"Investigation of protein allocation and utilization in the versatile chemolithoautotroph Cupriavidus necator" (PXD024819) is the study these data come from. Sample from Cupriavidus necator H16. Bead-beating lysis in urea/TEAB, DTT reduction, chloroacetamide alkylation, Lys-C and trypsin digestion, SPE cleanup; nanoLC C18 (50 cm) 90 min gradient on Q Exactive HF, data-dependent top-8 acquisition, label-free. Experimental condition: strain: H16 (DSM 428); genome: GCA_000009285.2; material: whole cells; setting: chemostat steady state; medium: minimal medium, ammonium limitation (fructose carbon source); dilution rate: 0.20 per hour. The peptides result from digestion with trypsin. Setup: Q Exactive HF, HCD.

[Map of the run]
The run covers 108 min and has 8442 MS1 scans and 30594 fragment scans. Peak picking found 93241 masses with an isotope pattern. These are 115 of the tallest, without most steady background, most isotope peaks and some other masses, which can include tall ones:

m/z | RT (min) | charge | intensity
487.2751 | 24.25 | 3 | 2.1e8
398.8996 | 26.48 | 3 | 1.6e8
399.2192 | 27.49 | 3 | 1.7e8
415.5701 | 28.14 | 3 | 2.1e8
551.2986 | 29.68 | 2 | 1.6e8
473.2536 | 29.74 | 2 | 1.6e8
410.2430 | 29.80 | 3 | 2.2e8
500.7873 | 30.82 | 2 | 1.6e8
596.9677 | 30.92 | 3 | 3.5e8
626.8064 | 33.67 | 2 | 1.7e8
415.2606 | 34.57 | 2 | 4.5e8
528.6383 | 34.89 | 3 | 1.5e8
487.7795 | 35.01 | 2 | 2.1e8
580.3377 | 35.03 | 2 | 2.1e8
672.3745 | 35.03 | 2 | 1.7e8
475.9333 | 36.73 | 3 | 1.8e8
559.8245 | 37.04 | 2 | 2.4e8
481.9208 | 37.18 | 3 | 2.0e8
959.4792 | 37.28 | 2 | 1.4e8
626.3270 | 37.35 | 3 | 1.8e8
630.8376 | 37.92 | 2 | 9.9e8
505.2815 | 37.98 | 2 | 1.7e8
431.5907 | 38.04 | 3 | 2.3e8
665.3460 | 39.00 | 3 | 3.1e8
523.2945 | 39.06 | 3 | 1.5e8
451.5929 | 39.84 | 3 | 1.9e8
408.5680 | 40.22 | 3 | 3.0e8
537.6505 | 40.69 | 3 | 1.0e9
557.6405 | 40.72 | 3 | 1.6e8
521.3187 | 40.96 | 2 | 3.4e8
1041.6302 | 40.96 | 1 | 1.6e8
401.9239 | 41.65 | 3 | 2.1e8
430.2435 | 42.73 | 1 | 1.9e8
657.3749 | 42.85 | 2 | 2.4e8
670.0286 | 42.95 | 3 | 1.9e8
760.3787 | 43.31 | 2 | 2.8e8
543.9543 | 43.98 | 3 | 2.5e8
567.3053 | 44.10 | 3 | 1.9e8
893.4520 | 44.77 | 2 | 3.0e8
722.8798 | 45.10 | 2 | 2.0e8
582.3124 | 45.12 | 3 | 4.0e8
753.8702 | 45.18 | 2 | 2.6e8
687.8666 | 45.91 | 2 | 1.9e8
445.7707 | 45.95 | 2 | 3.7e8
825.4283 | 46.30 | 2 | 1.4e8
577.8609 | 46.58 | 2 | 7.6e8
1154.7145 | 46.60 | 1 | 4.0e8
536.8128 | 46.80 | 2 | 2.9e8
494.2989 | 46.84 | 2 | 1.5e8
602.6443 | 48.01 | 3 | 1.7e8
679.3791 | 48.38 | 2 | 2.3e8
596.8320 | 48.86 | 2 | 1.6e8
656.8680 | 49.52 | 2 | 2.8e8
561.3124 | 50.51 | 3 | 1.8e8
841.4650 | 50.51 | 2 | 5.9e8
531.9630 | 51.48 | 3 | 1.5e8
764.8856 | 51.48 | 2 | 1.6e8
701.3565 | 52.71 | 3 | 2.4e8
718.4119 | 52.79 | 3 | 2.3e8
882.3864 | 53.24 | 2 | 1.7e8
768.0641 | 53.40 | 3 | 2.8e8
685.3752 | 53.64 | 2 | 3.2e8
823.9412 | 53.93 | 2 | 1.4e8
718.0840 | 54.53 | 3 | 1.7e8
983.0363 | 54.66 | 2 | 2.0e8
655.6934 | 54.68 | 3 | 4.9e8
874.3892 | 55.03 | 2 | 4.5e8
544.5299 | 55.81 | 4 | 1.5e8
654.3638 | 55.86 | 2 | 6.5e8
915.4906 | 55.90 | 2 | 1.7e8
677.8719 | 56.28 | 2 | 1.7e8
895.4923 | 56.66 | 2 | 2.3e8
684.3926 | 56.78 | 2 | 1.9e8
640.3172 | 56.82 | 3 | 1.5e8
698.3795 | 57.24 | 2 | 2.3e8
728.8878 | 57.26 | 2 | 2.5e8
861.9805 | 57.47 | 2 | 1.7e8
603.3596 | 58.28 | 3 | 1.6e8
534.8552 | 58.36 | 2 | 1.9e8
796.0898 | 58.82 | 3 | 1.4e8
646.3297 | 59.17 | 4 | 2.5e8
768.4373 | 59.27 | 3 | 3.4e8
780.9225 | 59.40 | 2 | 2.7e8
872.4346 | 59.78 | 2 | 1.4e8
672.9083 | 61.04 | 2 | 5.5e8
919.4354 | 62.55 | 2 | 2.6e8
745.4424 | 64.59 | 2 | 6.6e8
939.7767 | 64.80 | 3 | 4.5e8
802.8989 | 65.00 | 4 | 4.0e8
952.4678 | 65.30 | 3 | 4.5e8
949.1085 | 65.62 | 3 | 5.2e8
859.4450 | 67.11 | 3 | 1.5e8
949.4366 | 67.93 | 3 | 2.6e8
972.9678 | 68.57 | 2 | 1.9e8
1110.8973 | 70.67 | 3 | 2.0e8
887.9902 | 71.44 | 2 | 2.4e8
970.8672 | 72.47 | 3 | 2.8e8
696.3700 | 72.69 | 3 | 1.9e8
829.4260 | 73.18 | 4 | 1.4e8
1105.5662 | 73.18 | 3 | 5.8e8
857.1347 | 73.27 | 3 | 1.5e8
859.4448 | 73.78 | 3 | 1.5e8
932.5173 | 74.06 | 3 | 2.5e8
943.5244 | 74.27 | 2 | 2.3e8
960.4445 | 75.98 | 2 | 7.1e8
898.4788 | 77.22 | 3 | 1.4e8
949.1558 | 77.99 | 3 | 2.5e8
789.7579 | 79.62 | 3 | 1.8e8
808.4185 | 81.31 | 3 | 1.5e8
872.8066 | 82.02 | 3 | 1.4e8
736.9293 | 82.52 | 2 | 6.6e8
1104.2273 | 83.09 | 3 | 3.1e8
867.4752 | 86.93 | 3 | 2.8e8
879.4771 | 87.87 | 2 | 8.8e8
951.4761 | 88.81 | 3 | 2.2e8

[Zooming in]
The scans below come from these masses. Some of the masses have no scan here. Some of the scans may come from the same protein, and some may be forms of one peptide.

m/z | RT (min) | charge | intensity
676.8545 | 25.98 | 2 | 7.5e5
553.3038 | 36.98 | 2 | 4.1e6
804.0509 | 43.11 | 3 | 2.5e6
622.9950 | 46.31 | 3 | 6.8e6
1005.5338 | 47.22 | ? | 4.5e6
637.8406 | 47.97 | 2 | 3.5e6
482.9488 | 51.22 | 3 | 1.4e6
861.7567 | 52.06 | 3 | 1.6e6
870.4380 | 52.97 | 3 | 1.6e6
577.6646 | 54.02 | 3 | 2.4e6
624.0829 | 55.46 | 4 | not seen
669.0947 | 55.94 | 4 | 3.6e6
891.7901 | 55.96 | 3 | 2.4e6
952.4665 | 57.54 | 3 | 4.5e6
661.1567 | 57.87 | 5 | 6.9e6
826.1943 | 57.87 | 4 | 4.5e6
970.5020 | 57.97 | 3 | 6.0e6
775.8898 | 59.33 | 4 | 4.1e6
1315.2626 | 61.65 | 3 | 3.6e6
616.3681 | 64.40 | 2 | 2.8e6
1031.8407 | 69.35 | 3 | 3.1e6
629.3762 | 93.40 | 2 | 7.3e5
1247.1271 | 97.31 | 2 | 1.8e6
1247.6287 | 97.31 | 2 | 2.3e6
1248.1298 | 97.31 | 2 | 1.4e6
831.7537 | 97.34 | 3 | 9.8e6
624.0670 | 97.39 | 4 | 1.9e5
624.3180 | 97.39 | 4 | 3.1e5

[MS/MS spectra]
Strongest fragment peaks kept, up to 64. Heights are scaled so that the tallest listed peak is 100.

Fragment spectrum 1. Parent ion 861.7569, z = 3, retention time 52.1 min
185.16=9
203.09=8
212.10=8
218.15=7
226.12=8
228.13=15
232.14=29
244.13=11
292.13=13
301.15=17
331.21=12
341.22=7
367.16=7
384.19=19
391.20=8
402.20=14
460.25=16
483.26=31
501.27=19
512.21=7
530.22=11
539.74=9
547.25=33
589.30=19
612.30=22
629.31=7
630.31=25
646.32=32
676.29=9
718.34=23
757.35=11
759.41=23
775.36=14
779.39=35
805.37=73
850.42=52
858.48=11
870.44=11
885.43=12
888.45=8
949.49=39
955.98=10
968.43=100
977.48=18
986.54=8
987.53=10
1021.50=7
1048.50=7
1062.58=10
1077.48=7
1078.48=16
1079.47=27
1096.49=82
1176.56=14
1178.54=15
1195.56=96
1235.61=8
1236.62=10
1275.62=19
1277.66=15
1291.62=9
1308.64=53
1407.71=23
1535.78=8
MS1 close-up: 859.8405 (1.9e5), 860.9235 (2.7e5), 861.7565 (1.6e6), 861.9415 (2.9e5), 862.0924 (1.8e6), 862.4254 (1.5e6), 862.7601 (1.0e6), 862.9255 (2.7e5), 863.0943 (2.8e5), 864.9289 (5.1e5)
Candidate: TAQTVEPGTYQVIVQYSEEEVGR (0.99)
Source protein: Cyanophycin synthetase (cphA, Q0KDK0)
Assigned peaks:
968.43: y8
1195.56: y10
1096.49: y9
805.37: y7
1308.64: y11
547.25: internal-PGTYQ
646.32: internal-PGTYQV
483.26: b5-H2O
232.14: y2
1079.47: y9-NH3
630.31: b6
1407.71: y12
718.34: y6
612.30: b6-H2O
1275.62: b12
384.19: b4-H2O
501.27: b5
589.30: y5
977.48: y17++
301.15: b3
460.25: y4
1078.48: y9-H2O
228.13: internal-QV
1178.54: y10-NH3
1176.56: b11
402.20: b4
292.13: internal-YQ
885.43: b9
331.21: y3
1291.62: y11-NH3
539.74: y9-H2O++
1535.78: y13
391.20: internal-YQV
1048.50: b10
341.22: internal-QVI

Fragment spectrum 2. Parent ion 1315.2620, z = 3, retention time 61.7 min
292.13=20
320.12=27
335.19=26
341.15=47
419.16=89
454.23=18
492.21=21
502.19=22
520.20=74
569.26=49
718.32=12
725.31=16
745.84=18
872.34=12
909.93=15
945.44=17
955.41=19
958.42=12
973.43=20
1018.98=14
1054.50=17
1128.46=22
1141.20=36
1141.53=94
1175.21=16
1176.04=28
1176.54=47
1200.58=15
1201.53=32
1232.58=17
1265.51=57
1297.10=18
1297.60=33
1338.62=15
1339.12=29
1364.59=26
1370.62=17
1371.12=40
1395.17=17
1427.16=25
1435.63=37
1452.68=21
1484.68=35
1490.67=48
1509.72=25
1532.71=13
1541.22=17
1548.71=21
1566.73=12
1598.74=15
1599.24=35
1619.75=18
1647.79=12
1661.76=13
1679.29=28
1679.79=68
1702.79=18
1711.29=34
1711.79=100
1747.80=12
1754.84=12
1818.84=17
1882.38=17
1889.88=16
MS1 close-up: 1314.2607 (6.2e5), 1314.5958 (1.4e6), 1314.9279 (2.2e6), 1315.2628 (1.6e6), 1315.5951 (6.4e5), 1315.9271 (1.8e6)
Candidate: unknown

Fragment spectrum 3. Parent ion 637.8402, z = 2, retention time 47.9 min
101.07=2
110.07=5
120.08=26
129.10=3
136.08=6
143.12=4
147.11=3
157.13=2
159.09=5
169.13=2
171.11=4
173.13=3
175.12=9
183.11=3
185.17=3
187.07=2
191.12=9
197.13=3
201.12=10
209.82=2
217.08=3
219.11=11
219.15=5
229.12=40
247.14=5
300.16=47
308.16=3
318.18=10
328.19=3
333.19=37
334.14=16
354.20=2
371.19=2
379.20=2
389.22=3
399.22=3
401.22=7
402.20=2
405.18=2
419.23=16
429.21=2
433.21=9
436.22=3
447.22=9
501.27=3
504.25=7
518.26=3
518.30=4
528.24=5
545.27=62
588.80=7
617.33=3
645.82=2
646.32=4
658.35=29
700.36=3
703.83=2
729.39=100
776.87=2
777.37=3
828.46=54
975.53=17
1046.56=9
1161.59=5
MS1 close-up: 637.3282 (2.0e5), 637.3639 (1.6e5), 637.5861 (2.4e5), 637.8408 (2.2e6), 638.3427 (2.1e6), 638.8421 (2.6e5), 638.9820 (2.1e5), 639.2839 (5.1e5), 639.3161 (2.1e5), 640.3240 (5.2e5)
Candidate: LDAFVALPDGTR (0.99)
Source protein: Porphobilinogen deaminase (hemC, Q0K7M5)
Assigned peaks:
729.39: y7
545.27: y5
828.46: y8
300.16: b3
229.12: b2
333.19: y3
658.35: y6
120.08: imm. F
975.53: y9
334.14: internal-DAF
419.23: a4
219.11: internal-AF
318.18: internal-AFV
201.12: a2
433.21: internal-DAFV
1046.56: y10
447.22: b4
191.12: internal-AF-CO
175.12: y1
528.24: y5-NH3
219.15: internal-FV-CO
247.14: internal-FV
1161.59: y11
171.11: internal-VA
143.12: internal-VA-CO
617.33: b6
389.22: internal-AFVA
187.07: internal-DA
429.21: b4-H2O

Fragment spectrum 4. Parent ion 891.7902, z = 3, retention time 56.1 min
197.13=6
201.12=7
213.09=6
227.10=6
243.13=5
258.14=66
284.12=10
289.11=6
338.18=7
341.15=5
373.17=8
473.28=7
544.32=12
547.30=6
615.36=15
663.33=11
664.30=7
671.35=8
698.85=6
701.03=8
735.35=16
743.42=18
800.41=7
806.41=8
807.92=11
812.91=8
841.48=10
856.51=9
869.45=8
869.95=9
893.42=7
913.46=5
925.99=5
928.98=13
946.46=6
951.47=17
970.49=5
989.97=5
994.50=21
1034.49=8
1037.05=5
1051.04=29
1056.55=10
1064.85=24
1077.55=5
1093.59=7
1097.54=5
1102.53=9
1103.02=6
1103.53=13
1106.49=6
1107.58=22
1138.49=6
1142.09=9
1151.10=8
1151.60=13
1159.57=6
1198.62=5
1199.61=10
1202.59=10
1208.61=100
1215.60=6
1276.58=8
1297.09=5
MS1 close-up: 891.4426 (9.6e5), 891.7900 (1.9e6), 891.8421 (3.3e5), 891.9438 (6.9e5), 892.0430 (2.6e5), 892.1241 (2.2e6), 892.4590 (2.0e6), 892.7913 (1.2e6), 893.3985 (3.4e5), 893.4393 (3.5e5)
Candidate: RYAPTTKPDELRADIEMLLSDPAA (0.90)
Source protein: Glutathione peroxidase (H16_A3102, Q0K744)
Assigned peaks:
1208.61: b21++
258.14: y3
1051.04: b18++
1107.58: b19++
994.50: b17++
1151.60: b20++ iso1
928.98: b16++
807.92: b14++
1199.61: b21-H2O++
284.12: internal-DPA
373.17: y4
1151.10: b20++
201.12: internal-LS
946.46: y9
1159.57: b10
213.09: internal-PD
243.13: internal-EL

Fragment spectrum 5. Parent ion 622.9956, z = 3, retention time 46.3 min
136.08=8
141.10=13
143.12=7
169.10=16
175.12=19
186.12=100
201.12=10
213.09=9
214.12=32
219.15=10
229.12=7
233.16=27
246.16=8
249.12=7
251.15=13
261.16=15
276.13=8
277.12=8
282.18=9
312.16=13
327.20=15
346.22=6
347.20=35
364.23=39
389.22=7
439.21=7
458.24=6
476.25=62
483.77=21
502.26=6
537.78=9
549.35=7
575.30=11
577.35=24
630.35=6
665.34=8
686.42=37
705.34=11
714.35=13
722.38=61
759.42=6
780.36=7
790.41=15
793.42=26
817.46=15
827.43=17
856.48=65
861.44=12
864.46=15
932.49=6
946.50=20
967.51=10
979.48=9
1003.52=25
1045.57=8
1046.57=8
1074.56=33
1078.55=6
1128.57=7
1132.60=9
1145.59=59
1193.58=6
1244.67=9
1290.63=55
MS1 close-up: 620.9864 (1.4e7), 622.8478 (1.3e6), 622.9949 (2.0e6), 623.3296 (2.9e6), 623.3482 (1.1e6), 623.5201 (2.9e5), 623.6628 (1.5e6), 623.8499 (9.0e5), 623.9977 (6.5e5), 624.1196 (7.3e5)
Candidate: NVLLHPDVDAAVFETAR (0.99)
Source protein: Cyanophycin synthetase (cphA, Q0KDK0)
Assigned peaks:
186.12: a2
476.25: y4
722.38: y6
1145.59: b11
1290.63: y12
364.23: internal-LLH
347.20: y3
1074.56: b10
214.12: b2
793.42: y7
1003.52: b9
577.35: b5
175.12: y1
827.43: y15++
327.20: b3
864.46: y8
251.15: internal-LH
312.16: y5++
714.35: y13++
1244.67: b12
979.48: y9
213.09: internal-PD
537.78: b10++
277.12: internal-FE
246.16: y2
1046.57: a10
549.35: a5
389.22: internal-AAVF
1128.57: b11-NH3
249.12: internal-FE-CO
458.24: y4-H2O
502.26: b9++
1078.55: y10
1193.58: y11

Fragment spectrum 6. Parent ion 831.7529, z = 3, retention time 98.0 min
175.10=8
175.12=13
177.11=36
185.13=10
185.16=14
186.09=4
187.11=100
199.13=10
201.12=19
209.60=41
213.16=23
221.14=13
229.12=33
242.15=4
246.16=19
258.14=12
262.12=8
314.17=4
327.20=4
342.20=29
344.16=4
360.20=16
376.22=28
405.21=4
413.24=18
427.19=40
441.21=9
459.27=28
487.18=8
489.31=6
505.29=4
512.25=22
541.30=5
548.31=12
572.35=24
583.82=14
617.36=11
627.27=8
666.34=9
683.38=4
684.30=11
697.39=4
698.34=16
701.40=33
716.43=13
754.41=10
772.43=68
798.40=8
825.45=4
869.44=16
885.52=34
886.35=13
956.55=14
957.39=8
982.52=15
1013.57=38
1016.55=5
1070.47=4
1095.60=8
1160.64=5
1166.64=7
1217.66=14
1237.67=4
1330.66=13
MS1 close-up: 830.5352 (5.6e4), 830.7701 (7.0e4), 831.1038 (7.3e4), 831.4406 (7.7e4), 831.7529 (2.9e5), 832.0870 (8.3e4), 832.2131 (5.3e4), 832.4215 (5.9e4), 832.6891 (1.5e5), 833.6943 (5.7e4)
Candidate: DLLAQGAEAILAALADSGDPAGSQAPA (0.99)
Source protein: Porphobilinogen deaminase (hemC, Q0K7M5)
Assigned peaks:
187.11: y2
229.12: b2
342.20: b3
512.25: y6-H2O
201.12: a2
413.24: b4
869.44: b9
698.34: y8
982.52: b10
258.14: y3
441.21: internal-PAGSQ
798.40: b8
1095.60: b11
1166.64: b12
541.30: b5
314.17: internal-EAI
327.20: internal-AALA
344.16: internal-AGSQ
1237.67: b13

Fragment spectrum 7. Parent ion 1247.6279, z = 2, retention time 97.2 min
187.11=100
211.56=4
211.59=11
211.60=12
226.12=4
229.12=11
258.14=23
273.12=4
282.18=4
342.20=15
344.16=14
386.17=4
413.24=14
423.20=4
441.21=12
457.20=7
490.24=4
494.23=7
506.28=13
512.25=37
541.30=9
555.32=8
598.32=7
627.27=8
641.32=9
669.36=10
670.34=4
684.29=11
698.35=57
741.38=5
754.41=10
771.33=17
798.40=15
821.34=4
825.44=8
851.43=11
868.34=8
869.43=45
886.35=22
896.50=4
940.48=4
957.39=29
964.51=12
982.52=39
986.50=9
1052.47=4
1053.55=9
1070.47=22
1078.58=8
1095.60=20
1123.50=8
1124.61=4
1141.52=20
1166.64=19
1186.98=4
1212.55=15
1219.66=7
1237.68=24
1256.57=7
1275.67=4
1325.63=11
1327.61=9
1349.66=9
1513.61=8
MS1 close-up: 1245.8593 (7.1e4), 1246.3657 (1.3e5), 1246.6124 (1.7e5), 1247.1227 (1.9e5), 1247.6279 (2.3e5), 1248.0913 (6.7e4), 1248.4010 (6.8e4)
Candidate: DLLAQGAEAILAALADSGDPAGSQAPA as its M+1 isotope (0.99)
Source protein: Porphobilinogen deaminase (hemC, Q0K7M5)
Assigned peaks:
187.11: y2
698.35: y8
869.43: b9
982.52: b10
512.25: y6-H2O
1237.68: b13
258.14: y3
1095.60: b11
1166.64: b12
342.20: b3
798.40: b8
413.24: b4
344.16: internal-AGSQ
964.51: b10-H2O
441.21: internal-PAGSQ
229.12: b2
851.43: b9-H2O
669.36: b7
541.30: b5
1327.61: y15
1078.58: b11-NH3
1219.66: b13-H2O
1256.57: y14
598.32: b6
386.17: internal-QGAE
273.12: internal-GSQ
226.12: internal-PAG

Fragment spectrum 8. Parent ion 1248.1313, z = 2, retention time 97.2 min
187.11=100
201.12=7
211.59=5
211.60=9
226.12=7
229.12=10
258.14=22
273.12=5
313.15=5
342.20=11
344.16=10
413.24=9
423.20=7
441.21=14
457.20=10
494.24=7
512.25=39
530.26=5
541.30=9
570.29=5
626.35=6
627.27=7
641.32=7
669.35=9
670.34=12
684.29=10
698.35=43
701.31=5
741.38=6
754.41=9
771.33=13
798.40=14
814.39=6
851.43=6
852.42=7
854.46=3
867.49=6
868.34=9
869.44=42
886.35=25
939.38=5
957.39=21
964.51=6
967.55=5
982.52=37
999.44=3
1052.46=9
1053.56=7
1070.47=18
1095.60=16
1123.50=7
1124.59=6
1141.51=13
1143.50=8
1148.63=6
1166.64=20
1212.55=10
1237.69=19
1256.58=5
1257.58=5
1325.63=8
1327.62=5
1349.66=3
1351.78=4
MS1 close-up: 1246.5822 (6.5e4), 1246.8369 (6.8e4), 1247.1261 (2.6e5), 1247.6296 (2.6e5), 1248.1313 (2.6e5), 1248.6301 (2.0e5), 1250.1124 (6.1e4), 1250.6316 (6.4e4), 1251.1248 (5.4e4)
Candidate: DLLAQGAEAILAALADSGDPAGSQAPA as its M+2 isotope (0.99)
Source protein: Porphobilinogen deaminase (hemC, Q0K7M5)
Assigned peaks:
187.11: y2
698.35: y8
869.44: b9
512.25: y6-H2O
982.52: b10
258.14: y3
1166.64: b12
1237.69: b13
1095.60: b11
441.21: internal-PAGSQ
798.40: b8
342.20: b3
229.12: b2
344.16: internal-AGSQ
413.24: b4
669.35: b7
541.30: b5
1143.50: y13
226.12: internal-PAG
201.12: a2
852.42: b9-NH3
964.51: b10-H2O
1148.63: b12-H2O
851.43: b9-H2O
530.26: y6
273.12: internal-GSQ
1257.58: y14 iso1
1256.58: y14
1327.62: y15
313.15: internal-PAGS

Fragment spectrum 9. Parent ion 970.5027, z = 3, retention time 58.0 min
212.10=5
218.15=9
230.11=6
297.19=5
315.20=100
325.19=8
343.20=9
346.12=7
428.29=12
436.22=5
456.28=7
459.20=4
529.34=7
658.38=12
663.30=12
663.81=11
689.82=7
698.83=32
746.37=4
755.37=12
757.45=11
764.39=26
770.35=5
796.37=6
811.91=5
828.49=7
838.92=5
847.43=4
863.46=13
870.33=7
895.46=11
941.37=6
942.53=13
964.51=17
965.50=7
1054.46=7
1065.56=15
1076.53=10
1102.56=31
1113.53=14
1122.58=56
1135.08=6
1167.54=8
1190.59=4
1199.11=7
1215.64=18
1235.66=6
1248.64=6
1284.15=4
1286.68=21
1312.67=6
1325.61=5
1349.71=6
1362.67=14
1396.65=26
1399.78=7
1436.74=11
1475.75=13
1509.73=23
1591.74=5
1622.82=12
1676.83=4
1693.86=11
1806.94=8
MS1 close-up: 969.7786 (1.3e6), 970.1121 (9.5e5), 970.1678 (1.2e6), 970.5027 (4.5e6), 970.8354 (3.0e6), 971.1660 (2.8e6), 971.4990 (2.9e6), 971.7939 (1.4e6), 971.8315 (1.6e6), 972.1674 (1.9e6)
Candidate: GATLIADYGHNPDAILALC(+57.02)NAVETIPAK as its M+1 isotope (0.90)
Assigned peaks:
315.20: y3
698.83: b14++
1102.56: y10
1396.65: b14
1509.73: b15
1286.68: y12
1215.64: y11
1113.53: b11
942.53: y9
428.29: y4
658.38: y6
755.37: b15++
1622.82: b16
895.46: b18-NH3++
1693.86: b17
757.45: y7
1076.53: b21++
343.20: b4
218.15: y2
325.19: b4-H2O
1806.94: b18
529.34: y5
828.49: y8
456.28: b5
346.12: internal-C(+57.02)NA
689.82: b14-H2O++
230.11: b3
297.19: y3-H2O
811.91: b16++
838.92: b17-NH3++
1325.61: b13
212.10: b3-H2O
1676.83: b17-NH3
847.43: b17++
746.37: b15-H2O++
1190.59: b23++
459.20: internal-ALC(+57.02)N

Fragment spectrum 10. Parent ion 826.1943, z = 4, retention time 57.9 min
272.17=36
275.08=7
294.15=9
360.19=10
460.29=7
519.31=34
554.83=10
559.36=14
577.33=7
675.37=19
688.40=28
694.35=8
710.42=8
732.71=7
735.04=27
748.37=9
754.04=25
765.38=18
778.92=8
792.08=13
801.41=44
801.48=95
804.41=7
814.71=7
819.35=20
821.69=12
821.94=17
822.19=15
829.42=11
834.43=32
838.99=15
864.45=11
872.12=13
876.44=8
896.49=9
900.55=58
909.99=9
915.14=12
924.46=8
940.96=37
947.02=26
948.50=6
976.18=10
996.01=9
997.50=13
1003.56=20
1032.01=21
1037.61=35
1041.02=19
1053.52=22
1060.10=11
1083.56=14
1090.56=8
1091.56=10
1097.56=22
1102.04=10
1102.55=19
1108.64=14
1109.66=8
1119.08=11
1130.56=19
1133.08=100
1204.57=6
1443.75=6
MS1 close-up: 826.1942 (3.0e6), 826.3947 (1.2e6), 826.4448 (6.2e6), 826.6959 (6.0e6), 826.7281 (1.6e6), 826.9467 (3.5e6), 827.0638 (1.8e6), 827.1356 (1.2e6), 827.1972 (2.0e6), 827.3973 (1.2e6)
Candidate: ARFPEIGPLRPDEESGELSLAHVLEVTALR (0.90)
Source protein: Cyanophycin synthetase (cphA, Q0KDK0)
Assigned peaks:
1133.08: b21++
801.48: y7
900.55: y8
801.41: b22+++
940.96: b17++
1037.61: y9
519.31: y9++
834.43: b23+++
688.40: y6
1097.56: b20++
1032.01: b19-H2O++
1041.02: b19++
675.37: b12++
821.94: parent-NH3++++
822.19: parent-NH3++++ iso1
1108.64: y10
559.36: y5
872.12: b24+++
997.50: b18++
915.14: b25+++
821.69: parent-H2O++++
554.83: y10++
876.44: b16++
694.35: b19+++
460.29: y4
804.41: b14++

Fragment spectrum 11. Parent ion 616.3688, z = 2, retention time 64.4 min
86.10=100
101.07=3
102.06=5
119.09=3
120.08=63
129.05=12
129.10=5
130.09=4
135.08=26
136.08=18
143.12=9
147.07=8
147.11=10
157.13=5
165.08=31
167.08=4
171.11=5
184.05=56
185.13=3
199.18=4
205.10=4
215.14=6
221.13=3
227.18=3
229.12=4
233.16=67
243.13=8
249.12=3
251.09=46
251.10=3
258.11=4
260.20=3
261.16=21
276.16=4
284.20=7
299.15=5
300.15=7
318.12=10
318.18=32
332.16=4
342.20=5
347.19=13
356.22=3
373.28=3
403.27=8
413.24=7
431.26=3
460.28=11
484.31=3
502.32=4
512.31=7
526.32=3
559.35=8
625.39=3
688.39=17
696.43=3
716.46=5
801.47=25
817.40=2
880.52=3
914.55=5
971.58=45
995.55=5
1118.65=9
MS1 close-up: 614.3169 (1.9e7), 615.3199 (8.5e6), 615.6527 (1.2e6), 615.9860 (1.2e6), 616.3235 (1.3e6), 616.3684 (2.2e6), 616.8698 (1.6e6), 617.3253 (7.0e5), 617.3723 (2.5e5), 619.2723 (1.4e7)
Candidate: LFGLLEVIAEK (0.99)
Source protein: IclR family transcriptional regulator (H16_B1889, Q0K003)
Assigned peaks:
86.10: imm. L/I
233.16: a2
120.08: imm. F
971.58: y9
318.18: b3
801.47: y7
261.16: b2
688.39: y6
347.19: y3
460.28: y4
147.11: y1
143.12: internal-GL-CO
1118.65: y10
243.13: internal-LE
559.35: y5
403.27: a4
284.20: internal-GLL
413.24: internal-GLLE
215.14: internal-LE-CO
102.06: imm. E
171.11: internal-GL
914.55: y8
129.10: y1-H2O
342.20: internal-LEV
157.13: internal-IA-CO
199.18: internal-LL-CO
276.16: y2
130.09: y1-NH3
229.12: internal-EV
205.10: internal-FG
227.18: internal-LL
431.26: b4
185.13: internal-IA
356.22: internal-LLE

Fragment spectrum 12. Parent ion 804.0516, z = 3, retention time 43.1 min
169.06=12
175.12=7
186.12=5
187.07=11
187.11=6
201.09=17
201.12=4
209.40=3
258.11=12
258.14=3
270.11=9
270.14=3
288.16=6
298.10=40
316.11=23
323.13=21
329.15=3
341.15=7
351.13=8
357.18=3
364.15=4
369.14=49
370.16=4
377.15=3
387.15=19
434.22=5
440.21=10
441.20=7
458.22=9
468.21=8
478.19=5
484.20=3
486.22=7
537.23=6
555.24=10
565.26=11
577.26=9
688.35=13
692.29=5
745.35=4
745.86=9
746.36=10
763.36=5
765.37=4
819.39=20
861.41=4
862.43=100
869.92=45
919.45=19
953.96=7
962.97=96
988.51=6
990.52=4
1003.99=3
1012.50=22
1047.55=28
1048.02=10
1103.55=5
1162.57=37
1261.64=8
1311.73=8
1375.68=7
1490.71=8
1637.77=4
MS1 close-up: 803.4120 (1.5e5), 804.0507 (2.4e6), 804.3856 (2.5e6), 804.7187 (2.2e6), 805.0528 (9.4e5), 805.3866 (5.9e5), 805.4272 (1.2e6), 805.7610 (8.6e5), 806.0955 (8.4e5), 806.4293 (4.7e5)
Candidate: EGEAVSVTFDNVDGKPTVMQMR (0.99)
Source protein: Hypothetical periplasmic protein (H16_A2188, Q0K9N6)
Assigned peaks:
862.43: y7
962.97: y17++
369.14: b4-H2O
869.92: y15++
298.10: b3-H2O
1162.57: y10
1047.55: y9
316.11: b3
1012.50: y18++
819.39: y14++
387.15: b4
919.45: y16++
201.09: internal-EA
688.35: y12++
169.06: b2-H2O
258.11: internal-GEA
187.07: b2
565.26: y4
1048.02: y19++
555.24: b6-H2O
746.36: y13++ iso1
745.86: y13++
458.22: a5
468.21: b5-H2O
1490.71: y13
1261.64: y11
486.22: b5
953.96: y17-H2O++
1375.68: y12
175.12: y1
187.11: internal-VS
288.16: internal-SVT
478.19: internal-TFDN
186.12: internal-GK
434.22: y3
990.52: y8
364.15: internal-TFD
765.37: y6
1637.77: y14
861.41: y15-NH3++
201.12: internal-VT
1003.99: y18-NH3++
357.18: internal-GEAV
377.15: internal-FDN
329.15: internal-DNV
258.14: internal-AVS
270.14: internal-SVT-H2O

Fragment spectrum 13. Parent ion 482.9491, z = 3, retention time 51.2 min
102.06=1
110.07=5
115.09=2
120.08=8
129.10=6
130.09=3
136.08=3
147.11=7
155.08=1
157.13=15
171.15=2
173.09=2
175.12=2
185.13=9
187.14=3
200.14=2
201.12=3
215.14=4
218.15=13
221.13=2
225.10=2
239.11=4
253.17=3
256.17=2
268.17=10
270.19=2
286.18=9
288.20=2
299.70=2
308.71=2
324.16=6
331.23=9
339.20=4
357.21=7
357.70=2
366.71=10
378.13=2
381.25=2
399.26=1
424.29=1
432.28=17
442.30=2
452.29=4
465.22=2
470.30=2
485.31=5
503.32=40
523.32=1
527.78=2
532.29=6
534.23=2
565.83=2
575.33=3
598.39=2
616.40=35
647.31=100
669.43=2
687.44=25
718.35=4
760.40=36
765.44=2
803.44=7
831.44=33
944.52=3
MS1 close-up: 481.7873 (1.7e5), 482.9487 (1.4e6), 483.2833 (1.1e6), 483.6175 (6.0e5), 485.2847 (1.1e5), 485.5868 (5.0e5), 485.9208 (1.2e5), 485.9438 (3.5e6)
Candidate: IRFDDIALATLAK (0.99)
Source protein: Cyanophycin synthetase (cphA, Q0KDK0)
Assigned peaks:
647.31: b5
503.32: y5
760.40: b6
616.40: y6
831.44: b7
687.44: y7
432.28: y4
157.13: internal-IA-CO
218.15: y2
268.17: internal-LAT-H2O
185.13: internal-IA
286.18: internal-LAT
331.23: y3
120.08: imm. F
147.11: y1
357.21: internal-ALAT
803.44: a7
532.29: b4
324.16: b5++
129.10: y1-H2O
485.31: y5-H2O
215.14: internal-TL
253.17: b2-NH3
130.09: y1-NH3
187.14: internal-TL-CO
944.52: b8
201.12: y2-NH3
270.19: b2
200.14: y2-H2O
173.09: internal-AT
534.23: internal-RFDD
308.71: y6++
669.43: y7-H2O
299.70: y6-H2O++
378.13: internal-FDD
598.39: y6-H2O
256.17: internal-ALA
155.08: internal-AT-H2O
399.26: internal-LATL

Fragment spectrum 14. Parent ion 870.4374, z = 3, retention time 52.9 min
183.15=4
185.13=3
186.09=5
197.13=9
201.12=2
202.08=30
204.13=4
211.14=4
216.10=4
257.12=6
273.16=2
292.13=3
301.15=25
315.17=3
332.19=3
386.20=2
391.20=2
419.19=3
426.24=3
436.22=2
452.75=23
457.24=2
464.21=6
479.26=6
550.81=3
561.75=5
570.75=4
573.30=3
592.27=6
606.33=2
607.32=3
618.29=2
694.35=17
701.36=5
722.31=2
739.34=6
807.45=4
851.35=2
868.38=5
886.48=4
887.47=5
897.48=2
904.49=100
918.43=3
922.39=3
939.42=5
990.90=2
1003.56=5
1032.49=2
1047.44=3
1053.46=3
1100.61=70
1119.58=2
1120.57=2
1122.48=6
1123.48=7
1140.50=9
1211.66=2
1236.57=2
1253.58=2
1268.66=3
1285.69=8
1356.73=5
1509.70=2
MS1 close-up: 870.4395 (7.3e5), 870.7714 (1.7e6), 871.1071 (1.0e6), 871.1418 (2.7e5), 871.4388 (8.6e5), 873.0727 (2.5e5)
Candidate: SNVYQFEANSLAGQPVPLSQFQGK (0.99)
Source protein: Glutathione peroxidase (H16_A3102, Q0K744)
Assigned peaks:
904.49: y8
1100.61: y10
202.08: b2
301.15: b3
452.75: y8++
694.35: y6
197.13: internal-PV
1140.50: b10
1285.69: y12
1123.48: b10-NH3
479.26: y4
592.27: b5
257.12: internal-AGQ
464.21: b4
1122.48: b10-H2O
739.34: b6
939.42: b8
186.09: internal-AN
1356.73: y13
701.36: internal-PLSQFQ
1003.56: y9
868.38: b7
887.47: y8-NH3
216.10: internal-SQ
183.15: internal-PL-CO
211.14: internal-PL
204.13: y2
886.48: y8-H2O
607.32: y5
292.13: internal-YQ
315.17: y3-NH3
426.24: internal-PLSQ
550.81: y10++
185.13: internal-LA
332.19: y3
1053.46: b9
1268.66: y12-NH3
573.30: internal-PLSQF
922.39: b8-NH3
722.31: b6-NH3
391.20: internal-VYQ
436.22: a4
201.12: internal-SL
1509.70: b14
851.35: b7-NH3
273.16: a3
386.20: internal-ANSL
1253.58: b11

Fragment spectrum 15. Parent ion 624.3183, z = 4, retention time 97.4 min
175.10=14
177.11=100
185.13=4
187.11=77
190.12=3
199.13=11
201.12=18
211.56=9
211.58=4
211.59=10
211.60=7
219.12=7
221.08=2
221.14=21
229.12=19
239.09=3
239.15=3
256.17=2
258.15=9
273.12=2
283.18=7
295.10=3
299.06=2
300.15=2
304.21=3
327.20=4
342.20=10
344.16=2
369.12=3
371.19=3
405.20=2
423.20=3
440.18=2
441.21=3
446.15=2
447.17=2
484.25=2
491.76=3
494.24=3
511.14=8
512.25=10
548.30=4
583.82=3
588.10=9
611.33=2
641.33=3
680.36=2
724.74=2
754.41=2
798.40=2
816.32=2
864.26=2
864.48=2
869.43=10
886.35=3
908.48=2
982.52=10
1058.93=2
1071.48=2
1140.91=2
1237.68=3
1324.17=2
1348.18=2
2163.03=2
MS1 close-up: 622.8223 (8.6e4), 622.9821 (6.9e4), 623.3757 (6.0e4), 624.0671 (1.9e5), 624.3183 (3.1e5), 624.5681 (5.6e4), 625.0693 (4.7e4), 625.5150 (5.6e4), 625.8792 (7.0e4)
Candidate: DLLAQGAEAILAALADSGDPAGSQAPA as its M+1 isotope (0.90)
Source protein: Porphobilinogen deaminase (hemC, Q0K7M5)
Assigned peaks:
187.11: y2
229.12: b2
201.12: a2
982.52: b10
512.25: y6-H2O
869.43: b9
342.20: b3
258.15: y3
327.20: internal-AALA
441.21: internal-PAGSQ
371.19: internal-ALAD
1237.68: b13
256.17: internal-LAA
344.16: internal-AGSQ
798.40: b8
300.15: internal-LAD
273.12: internal-GSQ

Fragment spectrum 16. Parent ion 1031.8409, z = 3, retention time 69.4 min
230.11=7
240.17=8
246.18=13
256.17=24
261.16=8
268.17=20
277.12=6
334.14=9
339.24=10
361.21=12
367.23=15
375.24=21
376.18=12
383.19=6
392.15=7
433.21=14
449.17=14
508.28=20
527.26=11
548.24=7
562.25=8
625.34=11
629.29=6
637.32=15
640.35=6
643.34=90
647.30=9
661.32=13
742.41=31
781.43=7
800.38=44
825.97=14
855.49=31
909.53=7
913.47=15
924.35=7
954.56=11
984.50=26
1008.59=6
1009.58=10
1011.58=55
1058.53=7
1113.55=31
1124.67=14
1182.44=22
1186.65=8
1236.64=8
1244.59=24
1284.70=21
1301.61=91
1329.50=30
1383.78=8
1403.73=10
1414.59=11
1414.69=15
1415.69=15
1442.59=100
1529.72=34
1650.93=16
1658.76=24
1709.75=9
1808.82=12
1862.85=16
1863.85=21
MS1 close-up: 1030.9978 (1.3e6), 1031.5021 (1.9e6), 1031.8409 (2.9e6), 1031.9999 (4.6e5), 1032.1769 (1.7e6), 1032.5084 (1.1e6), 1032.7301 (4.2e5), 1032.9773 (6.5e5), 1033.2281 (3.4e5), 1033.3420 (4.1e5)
Candidate: RDGYAMDDEEFLPGLVC(+57.02)IGVLVPAVDGGK as its M+1 isotope (0.99)
Source protein: IclR family transcriptional regulator (H16_B1889, Q0K003)
Assigned peaks:
1442.59: b12
643.34: y7
1011.58: y11
855.49: y9
742.41: y8
1329.50: b11
1182.44: b10
1284.70: y13
268.17: internal-LPG
1650.93: y17
367.23: internal-PGLV
825.97: y17++
1124.67: y12
1808.82: b16
376.18: y4
1414.59: a12
954.56: y10
527.26: internal-PGLVC(+57.02)
1709.75: b15
261.16: y3
1383.78: y14
924.35: b8
640.35: internal-PGLVC(+57.02)I
383.19: internal-PAVD
277.12: internal-EF

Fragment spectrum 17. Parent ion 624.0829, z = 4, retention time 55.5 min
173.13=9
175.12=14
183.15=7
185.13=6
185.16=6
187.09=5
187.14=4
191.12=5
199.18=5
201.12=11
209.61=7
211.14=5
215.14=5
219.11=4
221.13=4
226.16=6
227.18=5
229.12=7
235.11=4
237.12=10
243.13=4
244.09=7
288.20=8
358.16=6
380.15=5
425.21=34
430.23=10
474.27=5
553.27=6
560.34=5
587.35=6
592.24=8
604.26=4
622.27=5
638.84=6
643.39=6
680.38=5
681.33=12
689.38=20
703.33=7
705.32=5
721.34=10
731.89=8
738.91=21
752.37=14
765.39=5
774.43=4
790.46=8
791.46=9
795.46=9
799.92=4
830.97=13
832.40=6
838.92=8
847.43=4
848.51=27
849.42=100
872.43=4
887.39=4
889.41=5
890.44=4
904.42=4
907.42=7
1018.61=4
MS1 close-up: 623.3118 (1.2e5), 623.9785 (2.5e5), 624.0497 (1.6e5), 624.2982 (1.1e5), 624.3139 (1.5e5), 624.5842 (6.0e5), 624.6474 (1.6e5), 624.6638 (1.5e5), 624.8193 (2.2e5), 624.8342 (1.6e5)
Candidate: DQSFNLQALVEETGLPKPTLHR (0.99)
Source protein: IclR family transcriptional regulator (H16_B1889, Q0K003)
Assigned peaks:
848.51: y7
738.91: y13++
689.38: y12++
175.12: y1
830.97: y15++
795.46: y14++
592.24: b5
244.09: b2
358.16: internal-VEE
680.38: y12-H2O++
560.34: y10++
705.32: b6
904.42: b8
887.39: b8-NH3
1018.61: y9

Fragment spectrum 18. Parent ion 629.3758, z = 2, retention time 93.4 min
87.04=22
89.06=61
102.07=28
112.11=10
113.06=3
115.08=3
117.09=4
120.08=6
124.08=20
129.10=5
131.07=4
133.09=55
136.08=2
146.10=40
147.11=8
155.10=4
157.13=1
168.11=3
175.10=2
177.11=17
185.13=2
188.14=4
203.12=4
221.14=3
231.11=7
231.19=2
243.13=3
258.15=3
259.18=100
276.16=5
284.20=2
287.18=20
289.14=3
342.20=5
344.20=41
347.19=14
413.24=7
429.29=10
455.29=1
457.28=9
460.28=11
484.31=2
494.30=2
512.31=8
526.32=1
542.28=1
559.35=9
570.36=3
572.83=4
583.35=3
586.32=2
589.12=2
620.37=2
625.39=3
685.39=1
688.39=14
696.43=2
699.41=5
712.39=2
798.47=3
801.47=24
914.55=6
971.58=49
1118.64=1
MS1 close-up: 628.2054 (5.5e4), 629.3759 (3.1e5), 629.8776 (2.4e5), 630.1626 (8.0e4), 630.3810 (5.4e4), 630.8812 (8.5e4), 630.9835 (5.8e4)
Compared with scan 11, the neutral mass is about 26.01 Da heavier. Shared peaks include scan 11's y3, y4, y5, y6, y7, y8, y9 and y10. Shifted by that mass: that scan's b2 to 287.18, b3 to 344.20, b4 to 457.28.
Candidate: (+26.02)-LFGLLEVIAEK (0.85) / something else (0.15)
Source protein: IclR family transcriptional regulator (H16_B1889, Q0K003)
Assigned peaks:
259.18: a2
971.58: y9
344.20: b3
801.47: y7
287.18: b2
347.19: y3
688.39: y6
460.28: y4
112.11: a1
429.29: a4
457.28: b4
559.35: y5
147.11: y1
413.24: internal-GLLE
120.08: imm. F
914.55: y8
276.16: y2
699.41: b6
129.10: y1-H2O
342.20: internal-LEV
798.47: b7
258.15: y2-H2O
243.13: internal-LE
570.36: b5
185.13: internal-IA
620.37: parent-H2O++
284.20: internal-GLL
455.29: internal-LLEV
1118.64: y10
157.13: internal-IA-CO

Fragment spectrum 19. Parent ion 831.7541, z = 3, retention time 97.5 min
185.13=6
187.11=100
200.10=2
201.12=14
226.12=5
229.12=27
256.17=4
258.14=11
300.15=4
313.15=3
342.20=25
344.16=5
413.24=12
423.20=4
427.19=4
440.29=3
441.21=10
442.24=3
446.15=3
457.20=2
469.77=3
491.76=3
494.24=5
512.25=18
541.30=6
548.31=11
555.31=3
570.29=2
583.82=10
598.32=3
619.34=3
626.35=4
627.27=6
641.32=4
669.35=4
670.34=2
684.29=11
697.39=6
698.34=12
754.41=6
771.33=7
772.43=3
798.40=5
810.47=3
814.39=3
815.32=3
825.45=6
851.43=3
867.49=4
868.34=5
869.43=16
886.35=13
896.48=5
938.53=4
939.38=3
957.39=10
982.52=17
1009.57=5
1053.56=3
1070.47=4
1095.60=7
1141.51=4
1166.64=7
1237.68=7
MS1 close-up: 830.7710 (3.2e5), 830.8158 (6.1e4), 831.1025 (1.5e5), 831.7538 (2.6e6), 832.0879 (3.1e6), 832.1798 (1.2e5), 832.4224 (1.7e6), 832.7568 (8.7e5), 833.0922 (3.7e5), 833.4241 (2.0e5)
Same precursor as scan 6 and at about the same time. Recurring here: that scan's b9, b10, b11, b12, b13, y2, y3 and y8.
Candidate: DLLAQGAEAILAALADSGDPAGSQAPA (0.99)
Source protein: Porphobilinogen deaminase (hemC, Q0K7M5)
Assigned peaks:
187.11: y2
229.12: b2
342.20: b3
512.25: y6-H2O
982.52: b10
869.43: b9
201.12: a2
413.24: b4
698.34: y8
258.14: y3
441.21: internal-PAGSQ
1166.64: b12
1095.60: b11
1237.68: b13
185.13: internal-LA
541.30: b5
798.40: b8
226.12: internal-PAG
344.16: internal-AGSQ
300.15: internal-LAD
669.35: b7
256.17: internal-LAA
313.15: internal-PAGS
851.43: b9-H2O
598.32: b6
200.10: internal-AQ

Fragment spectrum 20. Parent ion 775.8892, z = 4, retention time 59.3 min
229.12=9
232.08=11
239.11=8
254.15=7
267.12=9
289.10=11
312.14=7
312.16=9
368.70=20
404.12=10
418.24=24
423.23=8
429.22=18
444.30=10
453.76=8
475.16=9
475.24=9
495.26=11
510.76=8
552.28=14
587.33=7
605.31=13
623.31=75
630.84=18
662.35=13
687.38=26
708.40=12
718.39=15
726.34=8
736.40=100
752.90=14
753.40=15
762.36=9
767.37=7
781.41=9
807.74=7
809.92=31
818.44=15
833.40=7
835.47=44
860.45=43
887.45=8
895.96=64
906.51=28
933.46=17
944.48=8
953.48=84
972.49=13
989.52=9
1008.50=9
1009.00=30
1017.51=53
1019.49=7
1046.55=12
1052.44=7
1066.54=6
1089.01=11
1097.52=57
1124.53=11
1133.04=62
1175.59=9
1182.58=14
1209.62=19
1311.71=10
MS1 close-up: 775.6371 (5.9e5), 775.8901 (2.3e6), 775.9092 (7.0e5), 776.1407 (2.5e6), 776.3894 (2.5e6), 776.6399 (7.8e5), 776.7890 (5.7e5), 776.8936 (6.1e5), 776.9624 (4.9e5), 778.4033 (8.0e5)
Candidate: HTAIEAIVAC(+57.02)QDATNMLSALPGFEDRLR as its M+1 isotope (0.99)
Source protein: Cyanophycin synthetase (cphA, Q0KDK0)
Assigned peaks:
736.40: b7
953.48: y17++
623.31: b6
895.96: y16++
1097.52: y19++
1017.51: y18++
835.47: b8
860.45: y15++
809.92: y14++
1009.00: y18-NH3++
906.51: b9
687.38: y12++
418.24: b8++
368.70: b7++
630.84: y11++
753.40: y13++ iso1
718.39: b7-H2O
552.28: b5
1182.58: y21++
752.90: y13++
605.31: b6-H2O
972.49: y8-NH3
708.40: a7
232.08: internal-AC(+57.02)
495.26: y8++
289.10: internal-C(+57.02)Q
1089.01: y19-NH3++
444.30: y3
404.12: internal-C(+57.02)QD
475.16: internal-AC(+57.02)QD
312.16: b6++
989.52: y8
1008.50: y18-H2O++
453.76: b9++
423.23: b4
887.45: y16-NH3++
944.48: y17-H2O++
239.11: b2
587.33: y10++
1066.54: b10

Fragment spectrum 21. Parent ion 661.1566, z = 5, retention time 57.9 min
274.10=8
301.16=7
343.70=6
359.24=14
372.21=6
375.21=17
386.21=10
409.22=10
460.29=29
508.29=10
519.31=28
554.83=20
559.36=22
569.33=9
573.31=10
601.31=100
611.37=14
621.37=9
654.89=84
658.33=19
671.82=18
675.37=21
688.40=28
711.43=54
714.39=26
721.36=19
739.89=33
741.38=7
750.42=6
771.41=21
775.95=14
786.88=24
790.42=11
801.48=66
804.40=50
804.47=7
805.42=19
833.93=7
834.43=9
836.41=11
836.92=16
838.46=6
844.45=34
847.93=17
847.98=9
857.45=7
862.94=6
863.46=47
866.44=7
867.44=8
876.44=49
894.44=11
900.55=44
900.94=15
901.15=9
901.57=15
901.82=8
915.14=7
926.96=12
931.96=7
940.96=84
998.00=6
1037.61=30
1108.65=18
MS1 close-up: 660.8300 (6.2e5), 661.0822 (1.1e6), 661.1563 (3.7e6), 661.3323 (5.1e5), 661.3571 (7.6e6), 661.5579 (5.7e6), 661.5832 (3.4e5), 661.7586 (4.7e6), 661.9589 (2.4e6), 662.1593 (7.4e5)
The same neutral mass as scan 10, in a different charge state and at about the same time. Shared peaks include that scan's y5, y6, y7, y8, y9, y9++, y10 and y10++.
Candidate: ARFPEIGPLRPDEESGELSLAHVLEVTALR (0.99)
Source protein: Cyanophycin synthetase (cphA, Q0KDK0)
Assigned peaks:
601.31: b5
940.96: b17++
654.89: y12++
801.48: y7
711.43: y13++
876.44: b16++
863.46: y24+++
900.55: y8
844.45: y23+++
739.89: b13++
1037.61: y9
460.29: y4
688.40: y6
519.31: y9++
714.39: b6
559.36: y5
771.41: b7
675.37: b12++
554.83: y10++
1108.65: y10
847.93: b15++
375.21: b3
611.37: y11++
775.95: y14++
359.24: y3
386.21: b7++
409.22: internal-SLAH
573.31: a5
847.98: y16++
901.15: y25+++
569.33: b10++
834.43: b23+++
274.10: internal-ESG
867.44: b16-H2O++
931.96: b17-H2O++
915.14: b25+++
301.16: b5++

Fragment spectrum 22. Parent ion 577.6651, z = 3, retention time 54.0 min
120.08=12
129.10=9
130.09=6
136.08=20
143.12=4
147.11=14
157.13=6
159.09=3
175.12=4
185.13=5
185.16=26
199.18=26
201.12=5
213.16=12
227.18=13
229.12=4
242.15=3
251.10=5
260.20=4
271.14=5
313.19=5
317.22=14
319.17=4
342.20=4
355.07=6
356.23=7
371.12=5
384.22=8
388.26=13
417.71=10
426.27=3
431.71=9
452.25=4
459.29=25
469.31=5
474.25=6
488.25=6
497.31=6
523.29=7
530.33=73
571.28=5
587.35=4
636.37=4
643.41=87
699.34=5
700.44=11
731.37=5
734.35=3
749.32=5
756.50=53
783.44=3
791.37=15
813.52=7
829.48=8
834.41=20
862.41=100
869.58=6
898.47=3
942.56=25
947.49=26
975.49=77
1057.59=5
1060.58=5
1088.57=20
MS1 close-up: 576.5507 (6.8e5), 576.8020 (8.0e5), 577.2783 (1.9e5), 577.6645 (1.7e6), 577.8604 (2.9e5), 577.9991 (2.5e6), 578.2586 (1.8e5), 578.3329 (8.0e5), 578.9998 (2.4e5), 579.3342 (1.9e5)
Candidate: LDRGEYGAIILAAAGLK (0.99)
Source protein: Porphobilinogen deaminase (hemC, Q0K7M5)
Assigned peaks:
862.41: b8
643.41: y7
975.49: b9
530.33: y6
756.50: y8
199.18: internal-II-CO
947.49: a9
459.29: y5
834.41: a8
1088.57: b10
136.08: imm. Y
791.37: b7
317.22: y3
147.11: y1
227.18: internal-II
388.26: y4
129.10: y1-H2O
431.71: b8++
869.58: y9
488.25: b9++
130.09: y1-NH3
157.13: internal-AI-CO
271.14: internal-AAAG
201.12: a2
185.13: internal-AI
313.19: internal-AAGL
571.28: b5
1060.58: a10
260.20: y2
229.12: b2
636.37: y13-H2O++
734.35: b6
242.15: internal-GAI
Apparently also in the isolation window: AAALEILLEGR (2+), giving y1 175.12, y5 587.35, y6 700.44, y7 829.48, y8 942.56

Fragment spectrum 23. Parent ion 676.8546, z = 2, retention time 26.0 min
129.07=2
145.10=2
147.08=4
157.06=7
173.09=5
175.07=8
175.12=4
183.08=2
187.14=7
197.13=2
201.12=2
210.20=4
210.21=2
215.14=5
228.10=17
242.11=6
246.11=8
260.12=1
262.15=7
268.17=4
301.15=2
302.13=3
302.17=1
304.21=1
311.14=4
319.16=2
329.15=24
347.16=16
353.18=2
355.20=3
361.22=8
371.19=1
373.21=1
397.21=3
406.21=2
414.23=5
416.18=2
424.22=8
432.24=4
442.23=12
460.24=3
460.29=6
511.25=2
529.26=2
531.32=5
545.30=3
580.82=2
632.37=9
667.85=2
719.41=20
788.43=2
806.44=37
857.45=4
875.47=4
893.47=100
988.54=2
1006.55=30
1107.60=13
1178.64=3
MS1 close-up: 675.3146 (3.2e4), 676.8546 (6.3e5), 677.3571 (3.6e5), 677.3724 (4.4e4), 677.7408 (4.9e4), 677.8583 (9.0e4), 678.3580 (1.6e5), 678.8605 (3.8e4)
Candidate: SSATLSSSTAVVSR (0.99)
Source protein: Porphobilinogen deaminase (hemC, Q0K7M5)
Assigned peaks:
893.47: y9
806.44: y8
1006.55: y10
329.15: b4-H2O
719.41: y7
228.10: b3-H2O
347.16: b4
1107.60: y11
442.23: b5-H2O
632.37: y6
246.11: b3
361.22: y3
175.07: b2
157.06: b2-H2O
187.14: internal-TL-CO
262.15: y2
242.11: internal-SAT-H2O
460.29: y4
531.32: y5
215.14: internal-TL
173.09: internal-AT
175.12: y1
875.47: y9-H2O
432.24: a5
147.08: a2
1178.64: y12
460.24: b5
545.30: y11-H2O++
145.10: internal-AT-CO
529.26: b6-H2O
667.85: parent-H2O++
201.12: internal-LS
788.43: y8-H2O
580.82: y12-H2O++
319.16: a4
197.13: internal-TL-H2O
988.54: y10-H2O
260.12: internal-SAT
302.17: internal-TLS
373.21: internal-SATL

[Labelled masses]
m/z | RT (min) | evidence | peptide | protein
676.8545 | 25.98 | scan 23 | SSATLSSSTAVVSR | hemC
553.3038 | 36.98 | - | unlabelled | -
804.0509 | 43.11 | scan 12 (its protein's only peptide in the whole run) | EGEAVSVTFDNVDGKPTVMQMR | Hypothetical periplasmic protein (Q0K9N6) (rests on one peptide)
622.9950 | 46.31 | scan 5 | NVLLHPDVDAAVFETAR | cphA
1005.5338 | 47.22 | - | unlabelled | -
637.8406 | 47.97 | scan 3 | LDAFVALPDGTR | hemC
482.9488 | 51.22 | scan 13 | IRFDDIALATLAK | cphA
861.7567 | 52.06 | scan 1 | TAQTVEPGTYQVIVQYSEEEVGR | cphA
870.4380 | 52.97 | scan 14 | SNVYQFEANSLAGQPVPLSQFQGK | Glutathione peroxidase (Q0K744)
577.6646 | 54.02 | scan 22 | LDRGEYGAIILAAAGLK | hemC
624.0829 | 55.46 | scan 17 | DQSFNLQALVEETGLPKPTLHR | IclR family transcriptional regulator (Q0K003)
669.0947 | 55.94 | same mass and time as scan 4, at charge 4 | RYAPTTKPDELRADIEMLLSDPAA | Glutathione peroxidase (Q0K744)
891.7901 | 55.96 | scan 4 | RYAPTTKPDELRADIEMLLSDPAA | Glutathione peroxidase (Q0K744)
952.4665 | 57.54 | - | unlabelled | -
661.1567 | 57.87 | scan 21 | ARFPEIGPLRPDEESGELSLAHVLEVTALR | cphA
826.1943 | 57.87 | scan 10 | ARFPEIGPLRPDEESGELSLAHVLEVTALR | cphA
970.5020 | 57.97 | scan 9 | GATLIADYGHNPDAILALC(+57.02)NAVETIPAK as its M+1 isotope | -
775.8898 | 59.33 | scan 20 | HTAIEAIVAC(+57.02)QDATNMLSALPGFEDRLR as its M+1 isotope | cphA
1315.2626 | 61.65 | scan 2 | unlabelled | -
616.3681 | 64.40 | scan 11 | LFGLLEVIAEK | IclR family transcriptional regulator (Q0K003)
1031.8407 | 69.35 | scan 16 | RDGYAMDDEEFLPGLVC(+57.02)IGVLVPAVDGGK as its M+1 isotope | IclR family transcriptional regulator (Q0K003)
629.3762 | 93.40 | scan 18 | (+26.02)-LFGLLEVIAEK | IclR family transcriptional regulator (Q0K003)
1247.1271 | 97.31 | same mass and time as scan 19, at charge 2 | DLLAQGAEAILAALADSGDPAGSQAPA | hemC
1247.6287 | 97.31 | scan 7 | DLLAQGAEAILAALADSGDPAGSQAPA as its M+1 isotope | hemC
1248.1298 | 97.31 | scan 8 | DLLAQGAEAILAALADSGDPAGSQAPA as its M+2 isotope | hemC
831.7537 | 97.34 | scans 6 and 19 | DLLAQGAEAILAALADSGDPAGSQAPA | hemC
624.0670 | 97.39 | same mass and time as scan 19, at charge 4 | DLLAQGAEAILAALADSGDPAGSQAPA | hemC
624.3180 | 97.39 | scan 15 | DLLAQGAEAILAALADSGDPAGSQAPA as its M+1 isotope | hemC

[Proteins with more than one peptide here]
- Scans 1, 5, 10, 13, 20 and 21: 5 peptides of Cyanophycin synthetase (cphA, Q0KDK0). These scans cover residues 18-75, 89-111, 342-354 and 527-543 of its 856 residues.
- Scans 3, 6, 7, 8, 15, 19, 22 and 23: 4 peptides of Porphobilinogen deaminase (hemC, Q0K7M5). These scans cover residues 2-15, 174-190, 274-285 and 311-337 of its 337 residues.
- Scans 4 and 14: 2 peptides of Glutathione peroxidase (H16_A3102, Q0K744). These scans cover residues 2-25 and 141-164 of its 164 residues.
- Scans 11, 16, 17 and 18: 3 peptides of IclR family transcriptional regulator (H16_B1889, Q0K003). These scans cover residues 22-54 and 196-224 of its 276 residues.